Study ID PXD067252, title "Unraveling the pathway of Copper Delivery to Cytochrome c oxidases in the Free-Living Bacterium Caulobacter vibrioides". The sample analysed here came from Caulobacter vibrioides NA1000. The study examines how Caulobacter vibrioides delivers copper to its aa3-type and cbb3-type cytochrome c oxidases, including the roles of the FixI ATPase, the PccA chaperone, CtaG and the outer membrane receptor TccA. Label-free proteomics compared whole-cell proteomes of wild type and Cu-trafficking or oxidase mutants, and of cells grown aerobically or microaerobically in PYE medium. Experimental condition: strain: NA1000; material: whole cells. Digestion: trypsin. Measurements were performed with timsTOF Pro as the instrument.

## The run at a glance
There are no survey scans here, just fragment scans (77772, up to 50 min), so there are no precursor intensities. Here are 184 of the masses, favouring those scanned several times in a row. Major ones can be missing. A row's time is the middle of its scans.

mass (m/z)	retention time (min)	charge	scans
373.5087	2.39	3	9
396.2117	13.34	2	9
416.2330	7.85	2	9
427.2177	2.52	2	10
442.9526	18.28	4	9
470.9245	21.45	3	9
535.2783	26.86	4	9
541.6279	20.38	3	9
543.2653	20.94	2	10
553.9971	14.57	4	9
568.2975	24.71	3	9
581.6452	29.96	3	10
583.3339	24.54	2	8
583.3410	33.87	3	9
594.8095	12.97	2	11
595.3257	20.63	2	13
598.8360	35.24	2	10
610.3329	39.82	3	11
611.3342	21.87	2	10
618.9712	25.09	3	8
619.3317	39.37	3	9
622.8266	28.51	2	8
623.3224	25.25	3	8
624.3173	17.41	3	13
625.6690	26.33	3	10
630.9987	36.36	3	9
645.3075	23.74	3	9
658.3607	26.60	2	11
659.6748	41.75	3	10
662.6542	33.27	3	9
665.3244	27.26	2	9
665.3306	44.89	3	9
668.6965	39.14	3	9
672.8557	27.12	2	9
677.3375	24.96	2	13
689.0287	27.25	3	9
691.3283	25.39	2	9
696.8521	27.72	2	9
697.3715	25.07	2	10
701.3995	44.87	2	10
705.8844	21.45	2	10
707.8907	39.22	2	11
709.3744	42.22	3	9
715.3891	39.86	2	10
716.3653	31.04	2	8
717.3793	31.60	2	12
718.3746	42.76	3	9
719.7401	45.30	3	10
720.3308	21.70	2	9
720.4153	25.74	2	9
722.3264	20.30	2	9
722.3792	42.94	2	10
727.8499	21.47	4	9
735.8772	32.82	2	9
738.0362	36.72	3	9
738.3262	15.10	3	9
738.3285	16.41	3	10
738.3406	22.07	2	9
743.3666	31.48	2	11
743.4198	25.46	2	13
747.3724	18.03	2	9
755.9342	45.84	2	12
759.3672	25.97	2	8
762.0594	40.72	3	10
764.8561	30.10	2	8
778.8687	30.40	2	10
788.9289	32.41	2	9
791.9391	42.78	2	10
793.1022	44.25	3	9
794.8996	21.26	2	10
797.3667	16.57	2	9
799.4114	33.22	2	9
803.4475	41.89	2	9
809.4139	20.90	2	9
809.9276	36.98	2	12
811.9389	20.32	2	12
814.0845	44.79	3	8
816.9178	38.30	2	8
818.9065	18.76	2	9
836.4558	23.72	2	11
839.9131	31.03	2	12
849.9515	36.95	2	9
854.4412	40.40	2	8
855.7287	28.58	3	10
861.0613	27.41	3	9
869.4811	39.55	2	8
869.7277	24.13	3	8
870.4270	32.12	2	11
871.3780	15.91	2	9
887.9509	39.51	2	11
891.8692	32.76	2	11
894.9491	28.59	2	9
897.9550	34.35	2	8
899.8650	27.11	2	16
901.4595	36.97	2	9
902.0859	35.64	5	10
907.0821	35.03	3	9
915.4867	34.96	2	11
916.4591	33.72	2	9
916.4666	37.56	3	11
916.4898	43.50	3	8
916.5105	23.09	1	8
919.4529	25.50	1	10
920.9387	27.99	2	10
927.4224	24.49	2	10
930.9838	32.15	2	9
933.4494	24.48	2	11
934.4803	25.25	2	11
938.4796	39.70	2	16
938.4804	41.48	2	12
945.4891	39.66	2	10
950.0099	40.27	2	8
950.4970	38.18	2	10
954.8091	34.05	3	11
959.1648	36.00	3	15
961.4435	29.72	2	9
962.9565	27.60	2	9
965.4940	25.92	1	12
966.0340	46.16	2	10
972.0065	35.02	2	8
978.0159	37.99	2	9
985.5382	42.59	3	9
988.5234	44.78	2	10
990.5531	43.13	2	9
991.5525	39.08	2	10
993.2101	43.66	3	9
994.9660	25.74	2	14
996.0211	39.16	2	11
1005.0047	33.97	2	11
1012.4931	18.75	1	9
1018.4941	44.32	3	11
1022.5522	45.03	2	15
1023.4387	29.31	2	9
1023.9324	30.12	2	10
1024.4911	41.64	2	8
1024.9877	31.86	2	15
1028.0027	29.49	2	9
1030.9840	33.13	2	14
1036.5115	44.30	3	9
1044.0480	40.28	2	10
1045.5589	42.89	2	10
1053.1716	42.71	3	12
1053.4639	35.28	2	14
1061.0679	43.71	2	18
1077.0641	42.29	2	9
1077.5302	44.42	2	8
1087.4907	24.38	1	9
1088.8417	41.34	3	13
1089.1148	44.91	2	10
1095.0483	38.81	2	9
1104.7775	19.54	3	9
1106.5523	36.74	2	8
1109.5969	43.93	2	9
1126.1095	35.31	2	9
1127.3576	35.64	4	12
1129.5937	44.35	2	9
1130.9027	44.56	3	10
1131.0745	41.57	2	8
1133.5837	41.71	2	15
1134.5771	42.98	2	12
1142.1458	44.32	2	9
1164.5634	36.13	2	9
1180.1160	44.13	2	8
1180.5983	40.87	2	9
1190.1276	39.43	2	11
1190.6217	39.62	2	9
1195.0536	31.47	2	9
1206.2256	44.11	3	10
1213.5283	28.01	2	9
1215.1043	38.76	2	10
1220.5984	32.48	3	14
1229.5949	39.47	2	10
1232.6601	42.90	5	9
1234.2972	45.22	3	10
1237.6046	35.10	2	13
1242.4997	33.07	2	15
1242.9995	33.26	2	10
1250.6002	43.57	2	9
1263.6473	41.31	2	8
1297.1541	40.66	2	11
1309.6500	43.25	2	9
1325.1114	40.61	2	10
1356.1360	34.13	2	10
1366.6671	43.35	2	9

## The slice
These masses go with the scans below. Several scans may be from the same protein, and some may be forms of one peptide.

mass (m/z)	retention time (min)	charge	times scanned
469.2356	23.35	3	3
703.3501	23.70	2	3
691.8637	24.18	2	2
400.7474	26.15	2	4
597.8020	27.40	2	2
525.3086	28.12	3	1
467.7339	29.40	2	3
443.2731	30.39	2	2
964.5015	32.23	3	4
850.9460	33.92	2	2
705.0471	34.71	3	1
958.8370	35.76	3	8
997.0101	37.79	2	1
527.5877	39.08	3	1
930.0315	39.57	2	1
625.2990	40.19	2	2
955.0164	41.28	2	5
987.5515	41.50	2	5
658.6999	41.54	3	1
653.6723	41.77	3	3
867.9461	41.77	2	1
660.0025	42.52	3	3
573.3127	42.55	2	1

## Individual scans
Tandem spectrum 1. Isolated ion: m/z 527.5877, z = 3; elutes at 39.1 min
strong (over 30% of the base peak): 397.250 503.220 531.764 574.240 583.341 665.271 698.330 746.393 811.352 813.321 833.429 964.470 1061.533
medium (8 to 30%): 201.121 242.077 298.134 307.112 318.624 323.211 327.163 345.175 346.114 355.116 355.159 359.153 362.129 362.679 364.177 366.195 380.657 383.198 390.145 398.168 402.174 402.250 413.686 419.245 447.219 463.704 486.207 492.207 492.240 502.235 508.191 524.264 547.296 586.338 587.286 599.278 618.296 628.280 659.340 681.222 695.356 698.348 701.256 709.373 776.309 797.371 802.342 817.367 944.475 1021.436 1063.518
Ion assignments:
y3 +HLK: 397.250
y4 +W: 583.341
y5 +Y: 746.393
y6 +S: 833.429
y7 +M: 964.470
y8 +P: 1061.533
b5-H2O: 502.235
b6-H2O: 599.278
b8-H2O: 817.367
internal SYWH: 574.240
internal PMSYW: 665.271
Leading candidate: FGDSIPMSYWHLK (high)

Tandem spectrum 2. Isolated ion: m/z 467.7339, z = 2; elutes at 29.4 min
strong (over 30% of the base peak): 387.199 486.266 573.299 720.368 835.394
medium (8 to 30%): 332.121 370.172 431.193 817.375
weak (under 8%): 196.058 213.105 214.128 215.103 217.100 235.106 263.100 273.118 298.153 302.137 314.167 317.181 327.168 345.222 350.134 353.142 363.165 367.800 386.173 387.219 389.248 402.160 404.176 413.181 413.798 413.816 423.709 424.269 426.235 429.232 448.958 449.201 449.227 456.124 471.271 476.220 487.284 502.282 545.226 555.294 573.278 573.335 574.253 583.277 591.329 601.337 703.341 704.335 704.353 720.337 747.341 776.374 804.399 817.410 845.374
Ion assignments:
y3 +PDR: 387.199
y4 +V: 486.266
y5 +S: 573.299
y6 +F: 720.368
y7 +D: 835.394
b2 +VD: 215.103
b4 +FS: 449.201
y2-NH3: 273.118
y3-NH3: 370.172
y5-H2O: 555.294
y6-NH3: 703.341
b4-H2O: 431.193
internal FS: 235.106
internal DFS-H2O: 332.121
internal DFS: 350.134
Leading candidate: VDFSVPDR (high)

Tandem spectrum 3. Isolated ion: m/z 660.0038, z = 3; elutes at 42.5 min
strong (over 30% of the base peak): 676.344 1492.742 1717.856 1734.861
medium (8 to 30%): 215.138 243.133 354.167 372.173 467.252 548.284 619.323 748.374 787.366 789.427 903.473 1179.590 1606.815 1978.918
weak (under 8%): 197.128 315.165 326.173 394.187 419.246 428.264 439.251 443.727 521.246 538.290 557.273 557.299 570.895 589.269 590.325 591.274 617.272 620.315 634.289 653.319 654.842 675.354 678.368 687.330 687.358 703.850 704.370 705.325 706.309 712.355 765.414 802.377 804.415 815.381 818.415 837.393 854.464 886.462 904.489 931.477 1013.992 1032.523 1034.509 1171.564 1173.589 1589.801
Ion assignments:
y3 +MIR: 419.246
y4 +Q(deam): 548.284
y5 +A: 619.323
y6 +G: 676.344
y7 +L: 789.427
y8 +N: 903.473
y9 +E: 1032.523
y10 +F: 1179.590
y14: 1606.815
b2 +EI: 243.133
b3 +E: 372.173
y8-NH3^2+: 443.727
y14-NH3: 1589.801
y15-H2O: 1717.856
b3-H2O: 354.167
b4-H2O: 467.252
b5-H2O: 538.290
b6-H2O: 653.319
b10-H2O: 1171.564
b15-NH3^2+: 837.393
a2: 215.138
internal ADK: 315.165
Leading candidate: EIELADKFENLGAQ(deam)MIR (high)

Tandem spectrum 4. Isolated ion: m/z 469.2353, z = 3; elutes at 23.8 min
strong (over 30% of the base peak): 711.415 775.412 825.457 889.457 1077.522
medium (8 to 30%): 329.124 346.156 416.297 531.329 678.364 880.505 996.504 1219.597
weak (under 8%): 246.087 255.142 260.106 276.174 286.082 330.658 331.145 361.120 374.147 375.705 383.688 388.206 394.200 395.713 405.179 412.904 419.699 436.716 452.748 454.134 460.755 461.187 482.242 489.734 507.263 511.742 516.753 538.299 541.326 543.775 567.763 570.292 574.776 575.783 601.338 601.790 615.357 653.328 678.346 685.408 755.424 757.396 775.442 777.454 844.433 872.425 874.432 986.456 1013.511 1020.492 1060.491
Ion assignments:
y3 +LKR: 416.297
y4 +D: 531.329
y5 +M(ox): 678.364
y6 +P: 775.412
y6^2+: 388.206
y7 +N: 889.457
y8 +M: 1020.492
y9 +G: 1077.522
y10^2+ +A: 574.776
y11 +A: 1219.597
y6-CH4SO: 711.415
y6-H2O: 757.396
y7-CH4SO: 825.457
y7-NH3: 872.425
y7-NH3^2+: 436.716
y9-NH3: 1060.491
y11-NH3^2+: 601.790
internal AGM: 260.106
internal AAGM: 331.145
internal AGMN: 374.147
Leading candidate: SVAAGMNPM(ox)DLKR (high)

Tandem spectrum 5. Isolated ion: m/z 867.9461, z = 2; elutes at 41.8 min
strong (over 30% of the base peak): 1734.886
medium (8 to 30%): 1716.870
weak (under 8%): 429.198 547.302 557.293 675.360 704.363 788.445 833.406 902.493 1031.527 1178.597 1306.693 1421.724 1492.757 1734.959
Ion assignments:
y4: 547.302
y6 +GA: 675.360
y7 +L: 788.445
y8 +N: 902.493
y9 +E: 1031.527
y10 +F: 1178.597
y11 +K: 1306.693
y12 +D: 1421.724
y13 +A: 1492.757
b4: 429.198
b5 +K: 557.293
b6 +F: 704.363
b7 +E: 833.406
parent: 1734.886
Leading candidate: ELADKFENLGAQMIR (high)

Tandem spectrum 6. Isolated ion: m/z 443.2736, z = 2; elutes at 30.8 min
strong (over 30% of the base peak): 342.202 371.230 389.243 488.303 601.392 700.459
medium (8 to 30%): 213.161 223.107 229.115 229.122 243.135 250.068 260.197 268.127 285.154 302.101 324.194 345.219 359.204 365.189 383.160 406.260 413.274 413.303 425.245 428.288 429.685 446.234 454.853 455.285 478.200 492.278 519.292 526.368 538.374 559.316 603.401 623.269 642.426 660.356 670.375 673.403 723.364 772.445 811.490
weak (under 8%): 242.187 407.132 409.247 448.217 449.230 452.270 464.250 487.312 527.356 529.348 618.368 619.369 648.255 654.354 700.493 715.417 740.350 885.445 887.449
Ion assignments:
y2 +LK: 260.197
y3 +E: 389.243
y4 +V: 488.303
y5 +L: 601.392
y6 +V: 700.459
b3 +GQV: 285.154
y2-H2O: 242.187
y3-H2O: 371.230
y7-NH3: 811.490
b3-NH3: 268.127
internal VL: 213.161
internal EL: 243.135
internal LVE-H2O: 324.194
internal LVE: 342.202
internal LVEL: 455.285
Leading candidate: GQVLVELK (high)

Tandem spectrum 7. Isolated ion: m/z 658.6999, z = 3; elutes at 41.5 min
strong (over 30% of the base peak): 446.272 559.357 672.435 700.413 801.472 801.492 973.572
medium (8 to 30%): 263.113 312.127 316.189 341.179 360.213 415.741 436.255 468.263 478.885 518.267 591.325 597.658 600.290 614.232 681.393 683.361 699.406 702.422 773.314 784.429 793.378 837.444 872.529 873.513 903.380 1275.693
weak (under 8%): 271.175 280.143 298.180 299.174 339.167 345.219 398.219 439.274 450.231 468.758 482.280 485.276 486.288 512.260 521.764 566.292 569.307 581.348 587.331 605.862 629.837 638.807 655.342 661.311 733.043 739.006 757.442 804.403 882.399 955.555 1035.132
Ion assignments:
y3 +AVR: 345.219
y4 +T: 446.272
y5 +I: 559.357
y6 +L: 672.435
y7 +E: 801.492
y8 +A: 872.529
y9 +T: 973.572
y12 +TSN: 1275.693
b3 +GLQ: 299.174
b5 +SV: 485.276
b7 +TI: 699.406
y9-H2O: 955.555
y12-NH3^2+: 629.837
b7-H2O: 681.393
a3: 271.175
internal TIT: 316.189
Leading candidate: GLQSVTITSNTAELITAVR (high)

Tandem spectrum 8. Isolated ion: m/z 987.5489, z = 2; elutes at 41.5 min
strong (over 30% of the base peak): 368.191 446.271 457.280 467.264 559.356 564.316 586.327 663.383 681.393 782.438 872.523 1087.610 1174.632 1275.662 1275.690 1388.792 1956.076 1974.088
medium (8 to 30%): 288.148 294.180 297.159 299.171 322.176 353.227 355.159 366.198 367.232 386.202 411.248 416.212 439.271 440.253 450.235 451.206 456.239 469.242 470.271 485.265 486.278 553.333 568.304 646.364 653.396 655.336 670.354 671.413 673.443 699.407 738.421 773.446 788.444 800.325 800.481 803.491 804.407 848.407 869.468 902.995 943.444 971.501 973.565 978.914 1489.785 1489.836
The same neutral mass as scan 7, at another charge and at about the same time. Shared peaks include that scan's b3, b5, b7, y4, y5, y8, y9 and y12.
Ion assignments:
y4: 446.271
y5 +I: 559.356
y8 +AEL: 872.523
y9 +T: 973.565
y10 +N: 1087.610
y11 +S: 1174.632
y12 +T: 1275.690
y13 +I: 1388.792
y14 +T: 1489.836
b3 +GLQ: 299.171
b4 +S: 386.202
b5 +V: 485.265
b6 +T: 586.327
b7 +I: 699.407
b4-H2O: 368.191
b5-H2O: 467.264
b6-H2O: 568.304
b7-H2O: 681.393
b8-H2O: 782.438
b9-H2O: 869.468
a5: 457.280
a7: 671.413
parent: 1974.088
internal QSVT: 416.212
Leading candidate: GLQSVTITSNTAELITAVR (high)

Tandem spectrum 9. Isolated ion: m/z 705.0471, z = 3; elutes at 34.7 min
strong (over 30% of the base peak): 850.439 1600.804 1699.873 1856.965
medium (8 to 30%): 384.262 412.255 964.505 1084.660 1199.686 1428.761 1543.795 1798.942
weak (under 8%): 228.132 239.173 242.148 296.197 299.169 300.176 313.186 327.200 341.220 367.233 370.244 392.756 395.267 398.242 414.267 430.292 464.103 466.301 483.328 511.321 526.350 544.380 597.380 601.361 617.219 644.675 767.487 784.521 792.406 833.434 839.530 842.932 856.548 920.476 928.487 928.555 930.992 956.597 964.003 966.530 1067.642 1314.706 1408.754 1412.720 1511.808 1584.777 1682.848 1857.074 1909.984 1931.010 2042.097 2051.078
Ion assignments:
y3 +VRR: 430.292
y7: 784.521
y7^2+: 392.756
y9 +TA: 956.597
y10 +Q: 1084.660
y11 +D: 1199.686
y12 +D: 1314.706
y13 +N: 1428.761
y14 +D: 1543.795
y15 +G: 1600.804
y20: 2042.097
b4: 313.186
b5 +V: 412.255
y4-NH3: 526.350
y5-NH3: 597.380
y7-NH3: 767.487
y10-NH3: 1067.642
y15-NH3^2+: 792.406
y16-NH3^2+: 842.932
y18-H2O^2+: 920.476
a5: 384.262
internal AGV: 228.132
internal LAG: 242.148
internal LAGV: 341.220
Leading candidate: ALAGVTGDNDDQTAGIAIVRR (fairly high)

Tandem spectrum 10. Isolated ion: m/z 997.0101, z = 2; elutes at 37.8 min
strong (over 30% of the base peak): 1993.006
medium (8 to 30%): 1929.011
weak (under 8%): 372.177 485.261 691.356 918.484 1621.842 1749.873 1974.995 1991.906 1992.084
Compared with scan 3, the neutral mass is about 15.02 Da heavier. Shared peaks include that scan's b3. Moved by the same mass: that scan's y6 to 691.356, y8 to 918.484, y14 to 1621.842.
Ion assignments:
y6: 691.356
y8 +NL: 918.484
y14: 1621.842
b3 +EIE: 372.177
b4 +L: 485.261
parent: 1993.006
Leading candidate: EIELADKFENLGAQM(ox)IR (fairly high)

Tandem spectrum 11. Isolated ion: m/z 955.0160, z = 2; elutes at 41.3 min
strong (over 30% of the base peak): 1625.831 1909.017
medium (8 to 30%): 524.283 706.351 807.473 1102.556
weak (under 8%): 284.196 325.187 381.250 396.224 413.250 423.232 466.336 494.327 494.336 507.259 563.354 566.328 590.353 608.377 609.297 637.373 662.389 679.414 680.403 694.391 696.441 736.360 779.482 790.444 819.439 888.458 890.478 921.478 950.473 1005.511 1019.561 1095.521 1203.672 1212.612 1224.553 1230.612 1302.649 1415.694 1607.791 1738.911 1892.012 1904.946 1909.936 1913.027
Ion assignments:
y3 +TFR: 423.232
y5 +GE: 609.297
y6 +P: 706.351
y7 +L: 819.439
y8 +A: 890.478
y9 +D: 1005.511
y10 +P: 1102.556
y11 +Q: 1230.612
y13 +NA: 1415.694
y15 +PI: 1625.831
y16 +L: 1738.911
b3 +IGL: 284.196
b4 +P: 381.250
b5 +I: 494.336
b6 +N: 608.377
b7 +A: 679.414
b8 +Q: 807.473
b10 +PD: 1019.561
b12 +AL: 1203.672
y11-H2O: 1212.612
b7-NH3: 662.389
b8-NH3: 790.444
a5: 466.336
a8: 779.482
parent: 1909.017
internal PIN: 325.187
internal PINA: 396.224
internal PINAQ: 524.283
Leading candidate: IGLPINAQPDALPGETFR (high)

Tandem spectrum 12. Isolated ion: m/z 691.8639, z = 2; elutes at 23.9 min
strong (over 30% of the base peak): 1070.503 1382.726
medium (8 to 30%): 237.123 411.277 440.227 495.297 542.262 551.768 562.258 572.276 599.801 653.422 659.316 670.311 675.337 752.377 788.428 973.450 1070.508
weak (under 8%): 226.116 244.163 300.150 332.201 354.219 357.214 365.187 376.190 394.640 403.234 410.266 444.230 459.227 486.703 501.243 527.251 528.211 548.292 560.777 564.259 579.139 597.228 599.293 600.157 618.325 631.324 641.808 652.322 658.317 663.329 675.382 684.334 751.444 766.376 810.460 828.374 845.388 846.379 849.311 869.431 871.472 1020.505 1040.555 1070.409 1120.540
Ion assignments:
y5: 572.276
y6 +S: 659.316
y7 +W: 845.388
y9 +GA: 973.450
y10 +P: 1070.503
y11^2+ +K: 599.801
y4-H2O: 440.227
y7-NH3: 828.374
parent: 1382.726
internal PGA: 226.116
Leading candidate: ALKPGAWSNPEGR (high)

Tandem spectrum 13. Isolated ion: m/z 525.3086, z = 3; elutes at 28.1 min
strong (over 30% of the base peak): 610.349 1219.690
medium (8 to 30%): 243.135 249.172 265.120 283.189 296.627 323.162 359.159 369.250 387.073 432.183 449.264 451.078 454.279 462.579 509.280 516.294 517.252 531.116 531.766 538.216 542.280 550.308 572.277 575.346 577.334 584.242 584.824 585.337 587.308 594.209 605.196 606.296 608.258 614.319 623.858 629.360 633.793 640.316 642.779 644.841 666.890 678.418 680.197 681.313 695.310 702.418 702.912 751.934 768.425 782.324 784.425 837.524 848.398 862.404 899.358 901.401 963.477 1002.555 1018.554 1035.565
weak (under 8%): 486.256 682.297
Ion assignments:
y4: 449.264
y6 +KT: 678.418
y9 +EDI: 1035.565
y11 +AI: 1219.690
y11^2+: 610.349
y12^2+ +I: 666.890
y13^2+ +A: 702.418
y14^2+ +V: 751.934
y9-NH3: 1018.554
y9-H2O^2+: 509.280
internal AIAI: 369.250
internal EDIK: 486.256
Leading candidate: AVAIAIEDIKTSSKK (high)

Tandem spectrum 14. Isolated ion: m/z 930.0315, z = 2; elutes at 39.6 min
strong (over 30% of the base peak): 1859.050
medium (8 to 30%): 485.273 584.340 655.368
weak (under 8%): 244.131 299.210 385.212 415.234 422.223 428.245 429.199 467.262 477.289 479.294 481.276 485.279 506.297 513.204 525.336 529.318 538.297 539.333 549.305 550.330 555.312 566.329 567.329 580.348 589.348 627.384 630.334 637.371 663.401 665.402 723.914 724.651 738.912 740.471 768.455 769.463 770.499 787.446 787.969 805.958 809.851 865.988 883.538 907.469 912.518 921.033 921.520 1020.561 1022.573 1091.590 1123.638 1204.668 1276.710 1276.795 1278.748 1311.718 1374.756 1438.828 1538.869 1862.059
Ion assignments:
y4: 422.223
y5 +K: 550.330
y6 +I: 663.401
y8 +ED: 907.469
y9 +I: 1020.561
y10 +A: 1091.590
y11 +I: 1204.668
y15^2+: 787.446
b5: 485.273
b6 +V: 584.340
b7 +A: 655.368
b8 +I: 768.455
b15: 1538.869
b5-H2O: 467.262
b6-H2O: 566.329
b7-H2O: 637.371
a7: 627.384
parent-H2O^2+: 921.033
parent-NH3^2+: 921.520
parent: 1859.050
internal AIED: 429.199
Leading candidate: GIDKAVAIAIEDIKTSSK (high)

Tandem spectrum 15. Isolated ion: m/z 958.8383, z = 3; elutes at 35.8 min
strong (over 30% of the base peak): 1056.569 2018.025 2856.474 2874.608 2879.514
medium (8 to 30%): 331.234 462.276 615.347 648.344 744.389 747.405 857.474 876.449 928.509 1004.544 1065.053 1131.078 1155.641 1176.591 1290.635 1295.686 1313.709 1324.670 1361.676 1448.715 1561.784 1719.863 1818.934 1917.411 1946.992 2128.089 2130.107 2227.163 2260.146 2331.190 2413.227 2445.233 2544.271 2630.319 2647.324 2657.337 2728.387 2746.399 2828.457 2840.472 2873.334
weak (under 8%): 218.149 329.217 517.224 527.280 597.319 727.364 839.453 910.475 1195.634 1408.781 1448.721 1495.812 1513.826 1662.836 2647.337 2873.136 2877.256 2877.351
Ion assignments:
y2 +AK: 218.149
y3 +I: 331.234
y4 +M: 462.276
y6 +GE: 648.344
y7 +V: 747.405
y8 +E: 876.449
y9 +K: 1004.544
y11 +GD: 1176.591
y12 +N: 1290.635
y13 +A: 1361.676
y14 +S: 1448.715
y15 +I: 1561.784
y16 +T: 1662.836
y17 +G: 1719.863
y18 +V: 1818.934
y19 +Q: 1946.992
y20 +A: 2018.025
y22 +EI: 2260.146
y23 +A: 2331.190
y24 +N: 2445.233
y26 +TT: 2647.324
y27 +V: 2746.399
b3 +KVT: 329.217
b6 +TNA: 615.347
b7 +E: 744.389
b8 +I: 857.474
b9 +A: 928.509
b10 +Q: 1056.569
b11 +V: 1155.641
b13 +GT: 1313.709
b15 +IS: 1513.826
b21: 2128.089
b22 +V: 2227.163
b24 +GE: 2413.227
b25 +M: 2544.271
b26 +I: 2657.337
b27 +A: 2728.387
y26-NH3: 2630.319
b5-NH3: 527.280
b7-NH3: 727.364
b8-H2O: 839.453
b12-NH3: 1195.634
b13-H2O: 1295.686
b14-H2O: 1408.781
b15-H2O: 1495.812
Leading candidate: KVTTNAEIAQVGTISANGDKEVGEMIAK (high)

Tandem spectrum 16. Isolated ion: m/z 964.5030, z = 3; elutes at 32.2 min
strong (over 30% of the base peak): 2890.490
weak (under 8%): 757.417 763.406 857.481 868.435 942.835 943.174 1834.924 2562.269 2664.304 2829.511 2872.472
Ion assignments:
y7: 763.406
y17^2+: 868.435
y18 +V: 1834.924
y25: 2562.269
b8: 857.481
b15^2+: 757.417
parent-CH4SO^3+: 942.835
parent: 2890.490
parent-CH4SO^3+ M+1: 943.174
Leading candidate: KVTTNAEIAQVGTISANGDKEVGEM(ox)IAK picked at isotope +1 (low)

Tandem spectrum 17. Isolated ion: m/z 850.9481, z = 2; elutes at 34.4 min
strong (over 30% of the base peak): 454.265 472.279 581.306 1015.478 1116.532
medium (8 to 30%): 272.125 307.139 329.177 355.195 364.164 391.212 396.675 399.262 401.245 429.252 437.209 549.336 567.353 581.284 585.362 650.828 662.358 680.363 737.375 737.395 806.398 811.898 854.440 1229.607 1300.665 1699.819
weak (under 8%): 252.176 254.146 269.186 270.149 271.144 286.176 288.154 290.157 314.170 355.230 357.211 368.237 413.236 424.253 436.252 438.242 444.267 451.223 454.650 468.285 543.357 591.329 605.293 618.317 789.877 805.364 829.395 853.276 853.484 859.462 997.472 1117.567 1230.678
Ion assignments:
y5: 581.306
y6 +V: 680.363
y7 +G: 737.395
y9 +YD: 1015.478
y10 +T: 1116.532
y11 +I: 1229.607
y12 +A: 1300.665
y12^2+: 650.828
b3 +SVT: 288.154
b4 +L: 401.245
b5 +A: 472.279
b6 +I: 585.362
y3-H2O: 329.177
y6-H2O: 662.358
y9-H2O: 997.472
b3-H2O: 270.149
b5-H2O: 454.265
b6-H2O: 567.353
internal DGV: 272.125
internal TLA: 286.176
internal PHE: 364.164
internal GVPH: 391.212
internal TLAI: 399.262
Leading candidate: SVTLAITYDGVPHEAK (high)

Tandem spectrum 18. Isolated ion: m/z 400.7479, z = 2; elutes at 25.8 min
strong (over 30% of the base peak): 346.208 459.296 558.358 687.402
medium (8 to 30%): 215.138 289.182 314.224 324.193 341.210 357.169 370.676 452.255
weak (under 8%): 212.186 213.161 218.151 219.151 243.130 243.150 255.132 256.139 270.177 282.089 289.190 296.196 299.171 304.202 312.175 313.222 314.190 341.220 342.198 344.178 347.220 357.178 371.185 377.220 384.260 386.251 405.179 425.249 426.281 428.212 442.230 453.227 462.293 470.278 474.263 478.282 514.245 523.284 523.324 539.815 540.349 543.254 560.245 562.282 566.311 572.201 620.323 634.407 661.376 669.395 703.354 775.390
Ion assignments:
y2 +AK: 218.151
y3 +A: 289.190
y4 +G: 346.208
y5 +L: 459.296
y6 +V: 558.358
y7 +E: 687.402
b2 +IE: 243.130
b3 +V: 342.198
y7-H2O: 669.395
b3-H2O: 324.193
a2: 215.138
internal VL: 213.161
internal VLGA: 341.220
Leading candidate: IEVLGAAK (high)

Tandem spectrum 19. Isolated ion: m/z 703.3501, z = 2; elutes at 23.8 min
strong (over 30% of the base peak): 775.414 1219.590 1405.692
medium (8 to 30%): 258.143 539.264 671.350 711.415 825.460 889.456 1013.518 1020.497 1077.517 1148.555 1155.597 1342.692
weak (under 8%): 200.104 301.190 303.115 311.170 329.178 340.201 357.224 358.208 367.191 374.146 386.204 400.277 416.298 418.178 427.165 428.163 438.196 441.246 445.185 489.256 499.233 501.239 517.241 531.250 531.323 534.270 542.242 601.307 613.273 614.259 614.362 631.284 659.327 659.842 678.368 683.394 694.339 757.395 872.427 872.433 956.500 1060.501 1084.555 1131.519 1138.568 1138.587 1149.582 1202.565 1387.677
The same neutral mass as scan 4, in a different charge state and at about the same time. Recurring here: scan 4's y3, y4, y5, y6, y7, y8, y9 and y11.
Ion assignments:
y3 +LKR: 416.298
y4 +D: 531.323
y5 +M(ox): 678.368
y6 +P: 775.414
y7 +N: 889.456
y8 +M: 1020.497
y9 +G: 1077.517
y9^2+: 539.264
y10 +A: 1148.555
y11 +A: 1219.590
y12^2+ +V: 659.842
b3 +SVA: 258.143
b4 +A: 329.178
b5 +G: 386.204
b6 +M: 517.241
b7 +N: 631.284
y5-CH4SO: 614.362
y6-CH4SO: 711.415
y6-H2O: 757.395
y7-CH4SO: 825.460
y7-NH3: 872.427
y8-CH4SO: 956.500
y9-CH4SO: 1013.518
y9-NH3: 1060.501
y10-CH4SO: 1084.555
y10-NH3: 1131.519
y11-CH4SO: 1155.597
y11-NH3: 1202.565
b4-H2O: 311.170
b6-H2O: 499.233
b7-H2O: 613.273
b7-NH3: 614.259
a5: 358.208
parent-CH4SO^2+: 671.350
parent-H2O^2+: 694.339
parent: 1405.692
internal AAG: 200.104
internal GMN: 303.115
Leading candidate: SVAAGMNPM(ox)DLKR (high)

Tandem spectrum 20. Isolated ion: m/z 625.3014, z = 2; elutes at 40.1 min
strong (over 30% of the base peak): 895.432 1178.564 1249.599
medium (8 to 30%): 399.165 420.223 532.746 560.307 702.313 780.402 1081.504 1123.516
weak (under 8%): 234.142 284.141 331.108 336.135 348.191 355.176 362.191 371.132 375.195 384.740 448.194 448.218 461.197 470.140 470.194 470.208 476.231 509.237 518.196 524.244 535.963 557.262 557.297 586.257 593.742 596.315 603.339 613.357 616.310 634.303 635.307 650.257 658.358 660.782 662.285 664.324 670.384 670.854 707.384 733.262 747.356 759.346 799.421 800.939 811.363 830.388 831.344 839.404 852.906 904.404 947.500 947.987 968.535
Ion assignments:
y2 +SK: 234.142
y3 +W: 420.223
y6^2+ +GFV: 362.191
y7 +G: 780.402
y8 +D: 895.432
y8^2+: 448.218
y9 +W: 1081.504
y10 +P: 1178.564
b3 +APW: 355.176
b4 +D: 470.208
b8: 830.388
y9-NH3^2+: 532.746
parent: 1249.599
internal PW: 284.141
internal PWD: 399.165
Leading candidate: APWDGGFVWSK (high)

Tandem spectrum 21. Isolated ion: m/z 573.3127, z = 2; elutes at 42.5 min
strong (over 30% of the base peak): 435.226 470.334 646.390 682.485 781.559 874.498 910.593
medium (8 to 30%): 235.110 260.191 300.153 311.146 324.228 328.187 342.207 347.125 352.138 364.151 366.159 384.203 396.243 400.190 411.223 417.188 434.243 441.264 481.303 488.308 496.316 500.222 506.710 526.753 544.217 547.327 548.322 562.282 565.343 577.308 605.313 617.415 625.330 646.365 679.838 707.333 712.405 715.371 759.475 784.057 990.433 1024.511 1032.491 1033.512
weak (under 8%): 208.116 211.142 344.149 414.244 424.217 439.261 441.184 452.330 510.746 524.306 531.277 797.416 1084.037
Ion assignments:
y3 +TWK: 434.243
y4 +L: 547.327
y5 +V: 646.390
y6 +L: 759.475
y7 +D: 874.498
Leading candidate: DGVDLVLTWK (fairly high)

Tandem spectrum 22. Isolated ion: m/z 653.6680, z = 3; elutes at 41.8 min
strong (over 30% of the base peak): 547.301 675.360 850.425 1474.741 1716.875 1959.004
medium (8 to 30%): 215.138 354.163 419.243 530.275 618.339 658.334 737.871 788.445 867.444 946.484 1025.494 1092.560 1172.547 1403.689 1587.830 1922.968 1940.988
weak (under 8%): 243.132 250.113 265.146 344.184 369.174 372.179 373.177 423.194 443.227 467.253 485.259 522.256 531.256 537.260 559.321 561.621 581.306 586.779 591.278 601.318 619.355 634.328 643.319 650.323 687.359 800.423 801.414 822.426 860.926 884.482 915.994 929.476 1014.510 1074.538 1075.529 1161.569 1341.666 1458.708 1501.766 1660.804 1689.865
Ion assignments: nothing assigned
Leading candidate: not identified

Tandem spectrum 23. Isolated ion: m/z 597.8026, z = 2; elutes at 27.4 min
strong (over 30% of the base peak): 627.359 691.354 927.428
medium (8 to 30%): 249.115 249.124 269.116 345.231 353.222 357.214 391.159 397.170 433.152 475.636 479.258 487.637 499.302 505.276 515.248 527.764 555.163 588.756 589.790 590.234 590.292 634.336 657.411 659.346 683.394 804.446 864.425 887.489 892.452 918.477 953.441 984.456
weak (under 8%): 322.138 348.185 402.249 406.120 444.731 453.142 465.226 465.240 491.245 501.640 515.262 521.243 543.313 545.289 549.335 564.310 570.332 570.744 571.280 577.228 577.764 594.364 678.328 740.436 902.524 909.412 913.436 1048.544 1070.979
Ion assignments:
y5: 634.336
y6 +G: 691.354
y7 +L: 804.446
y8 +N: 918.477
b3 +FEN: 391.159
y4-H2O: 545.289
y5-CH4SO: 570.332
y6-CH4SO: 627.359
y7-CH4SO: 740.436
y9-H2O^2+: 515.262
a2: 249.124
Leading candidate: FENLGAQM(ox)IR (fairly high)

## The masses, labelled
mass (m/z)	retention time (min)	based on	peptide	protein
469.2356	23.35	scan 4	SVAAGMNPM(ox)DLKR	groEL
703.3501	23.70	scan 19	SVAAGMNPM(ox)DLKR	groEL
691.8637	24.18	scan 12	ALKPGAWSNPEGR	Aminopeptidase N (A0A0H3C9F4)
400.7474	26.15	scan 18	IEVLGAAK	Periplasmic multidrug efflux lipoprotein (A0A0H3C6X3)
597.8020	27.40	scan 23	FENLGAQM(ox)IR	groEL
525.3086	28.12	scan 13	AVAIAIEDIKTSSKK	groEL
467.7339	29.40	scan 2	VDFSVPDR	Periplasmic multidrug efflux lipoprotein (A0A0H3C6X3)
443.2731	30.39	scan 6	GQVLVELK	Periplasmic multidrug efflux lipoprotein (A0A0H3C6X3)
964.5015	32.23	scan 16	KVTTNAEIAQVGTISANGDKEVGEM(ox)IAK picked at isotope +1 (uncertain)	groEL, if the peptide is right
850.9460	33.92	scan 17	SVTLAITYDGVPHEAK	Aminopeptidase N (A0A0H3C9F4)
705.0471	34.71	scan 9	ALAGVTGDNDDQTAGIAIVRR	a variant or close relative of groEL
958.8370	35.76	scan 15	KVTTNAEIAQVGTISANGDKEVGEMIAK	groEL
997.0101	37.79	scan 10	EIELADKFENLGAQM(ox)IR	groEL
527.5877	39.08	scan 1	FGDSIPMSYWHLK	Aminopeptidase N (A0A0H3C9F4)
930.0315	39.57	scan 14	GIDKAVAIAIEDIKTSSK	groEL
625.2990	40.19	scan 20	APWDGGFVWSK	Aminopeptidase N (A0A0H3C9F4)
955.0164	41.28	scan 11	IGLPINAQPDALPGETFR	Periplasmic multidrug efflux lipoprotein (A0A0H3C6X3)
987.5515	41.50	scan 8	GLQSVTITSNTAELITAVR	Periplasmic multidrug efflux lipoprotein (A0A0H3C6X3)
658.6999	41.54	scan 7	GLQSVTITSNTAELITAVR	Periplasmic multidrug efflux lipoprotein (A0A0H3C6X3)
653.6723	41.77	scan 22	unknown	-
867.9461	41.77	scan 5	ELADKFENLGAQMIR	groEL
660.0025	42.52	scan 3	EIELADKFENLGAQ(deam)MIR	groEL
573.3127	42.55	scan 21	DGVDLVLTWK	Aminopeptidase N (A0A0H3C9F4)

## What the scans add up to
- Scans 1, 12, 17, 20 and 21: 5 peptides of Aminopeptidase N (CCNA_02281, A0A0H3C9F4). These scans cover residues 107-119, 133-148, 150-160, 254-266 and 499-508 of its 593 residues.
- Scans 2, 6, 7, 8, 11 and 18: 5 peptides of Periplasmic multidrug efflux lipoprotein (CCNA_01261, A0A0H3C6X3). These scans cover residues 58-84, 94-101, 202-209 and 216-233 of its 371 residues.
- Scans 3, 4, 5, 9, 10, 13, 14, 15, 19 and 23: 8 peptides of Chaperonin GroEL (groEL, B8H163) or of its close relatives. Scan 16 may belong here too.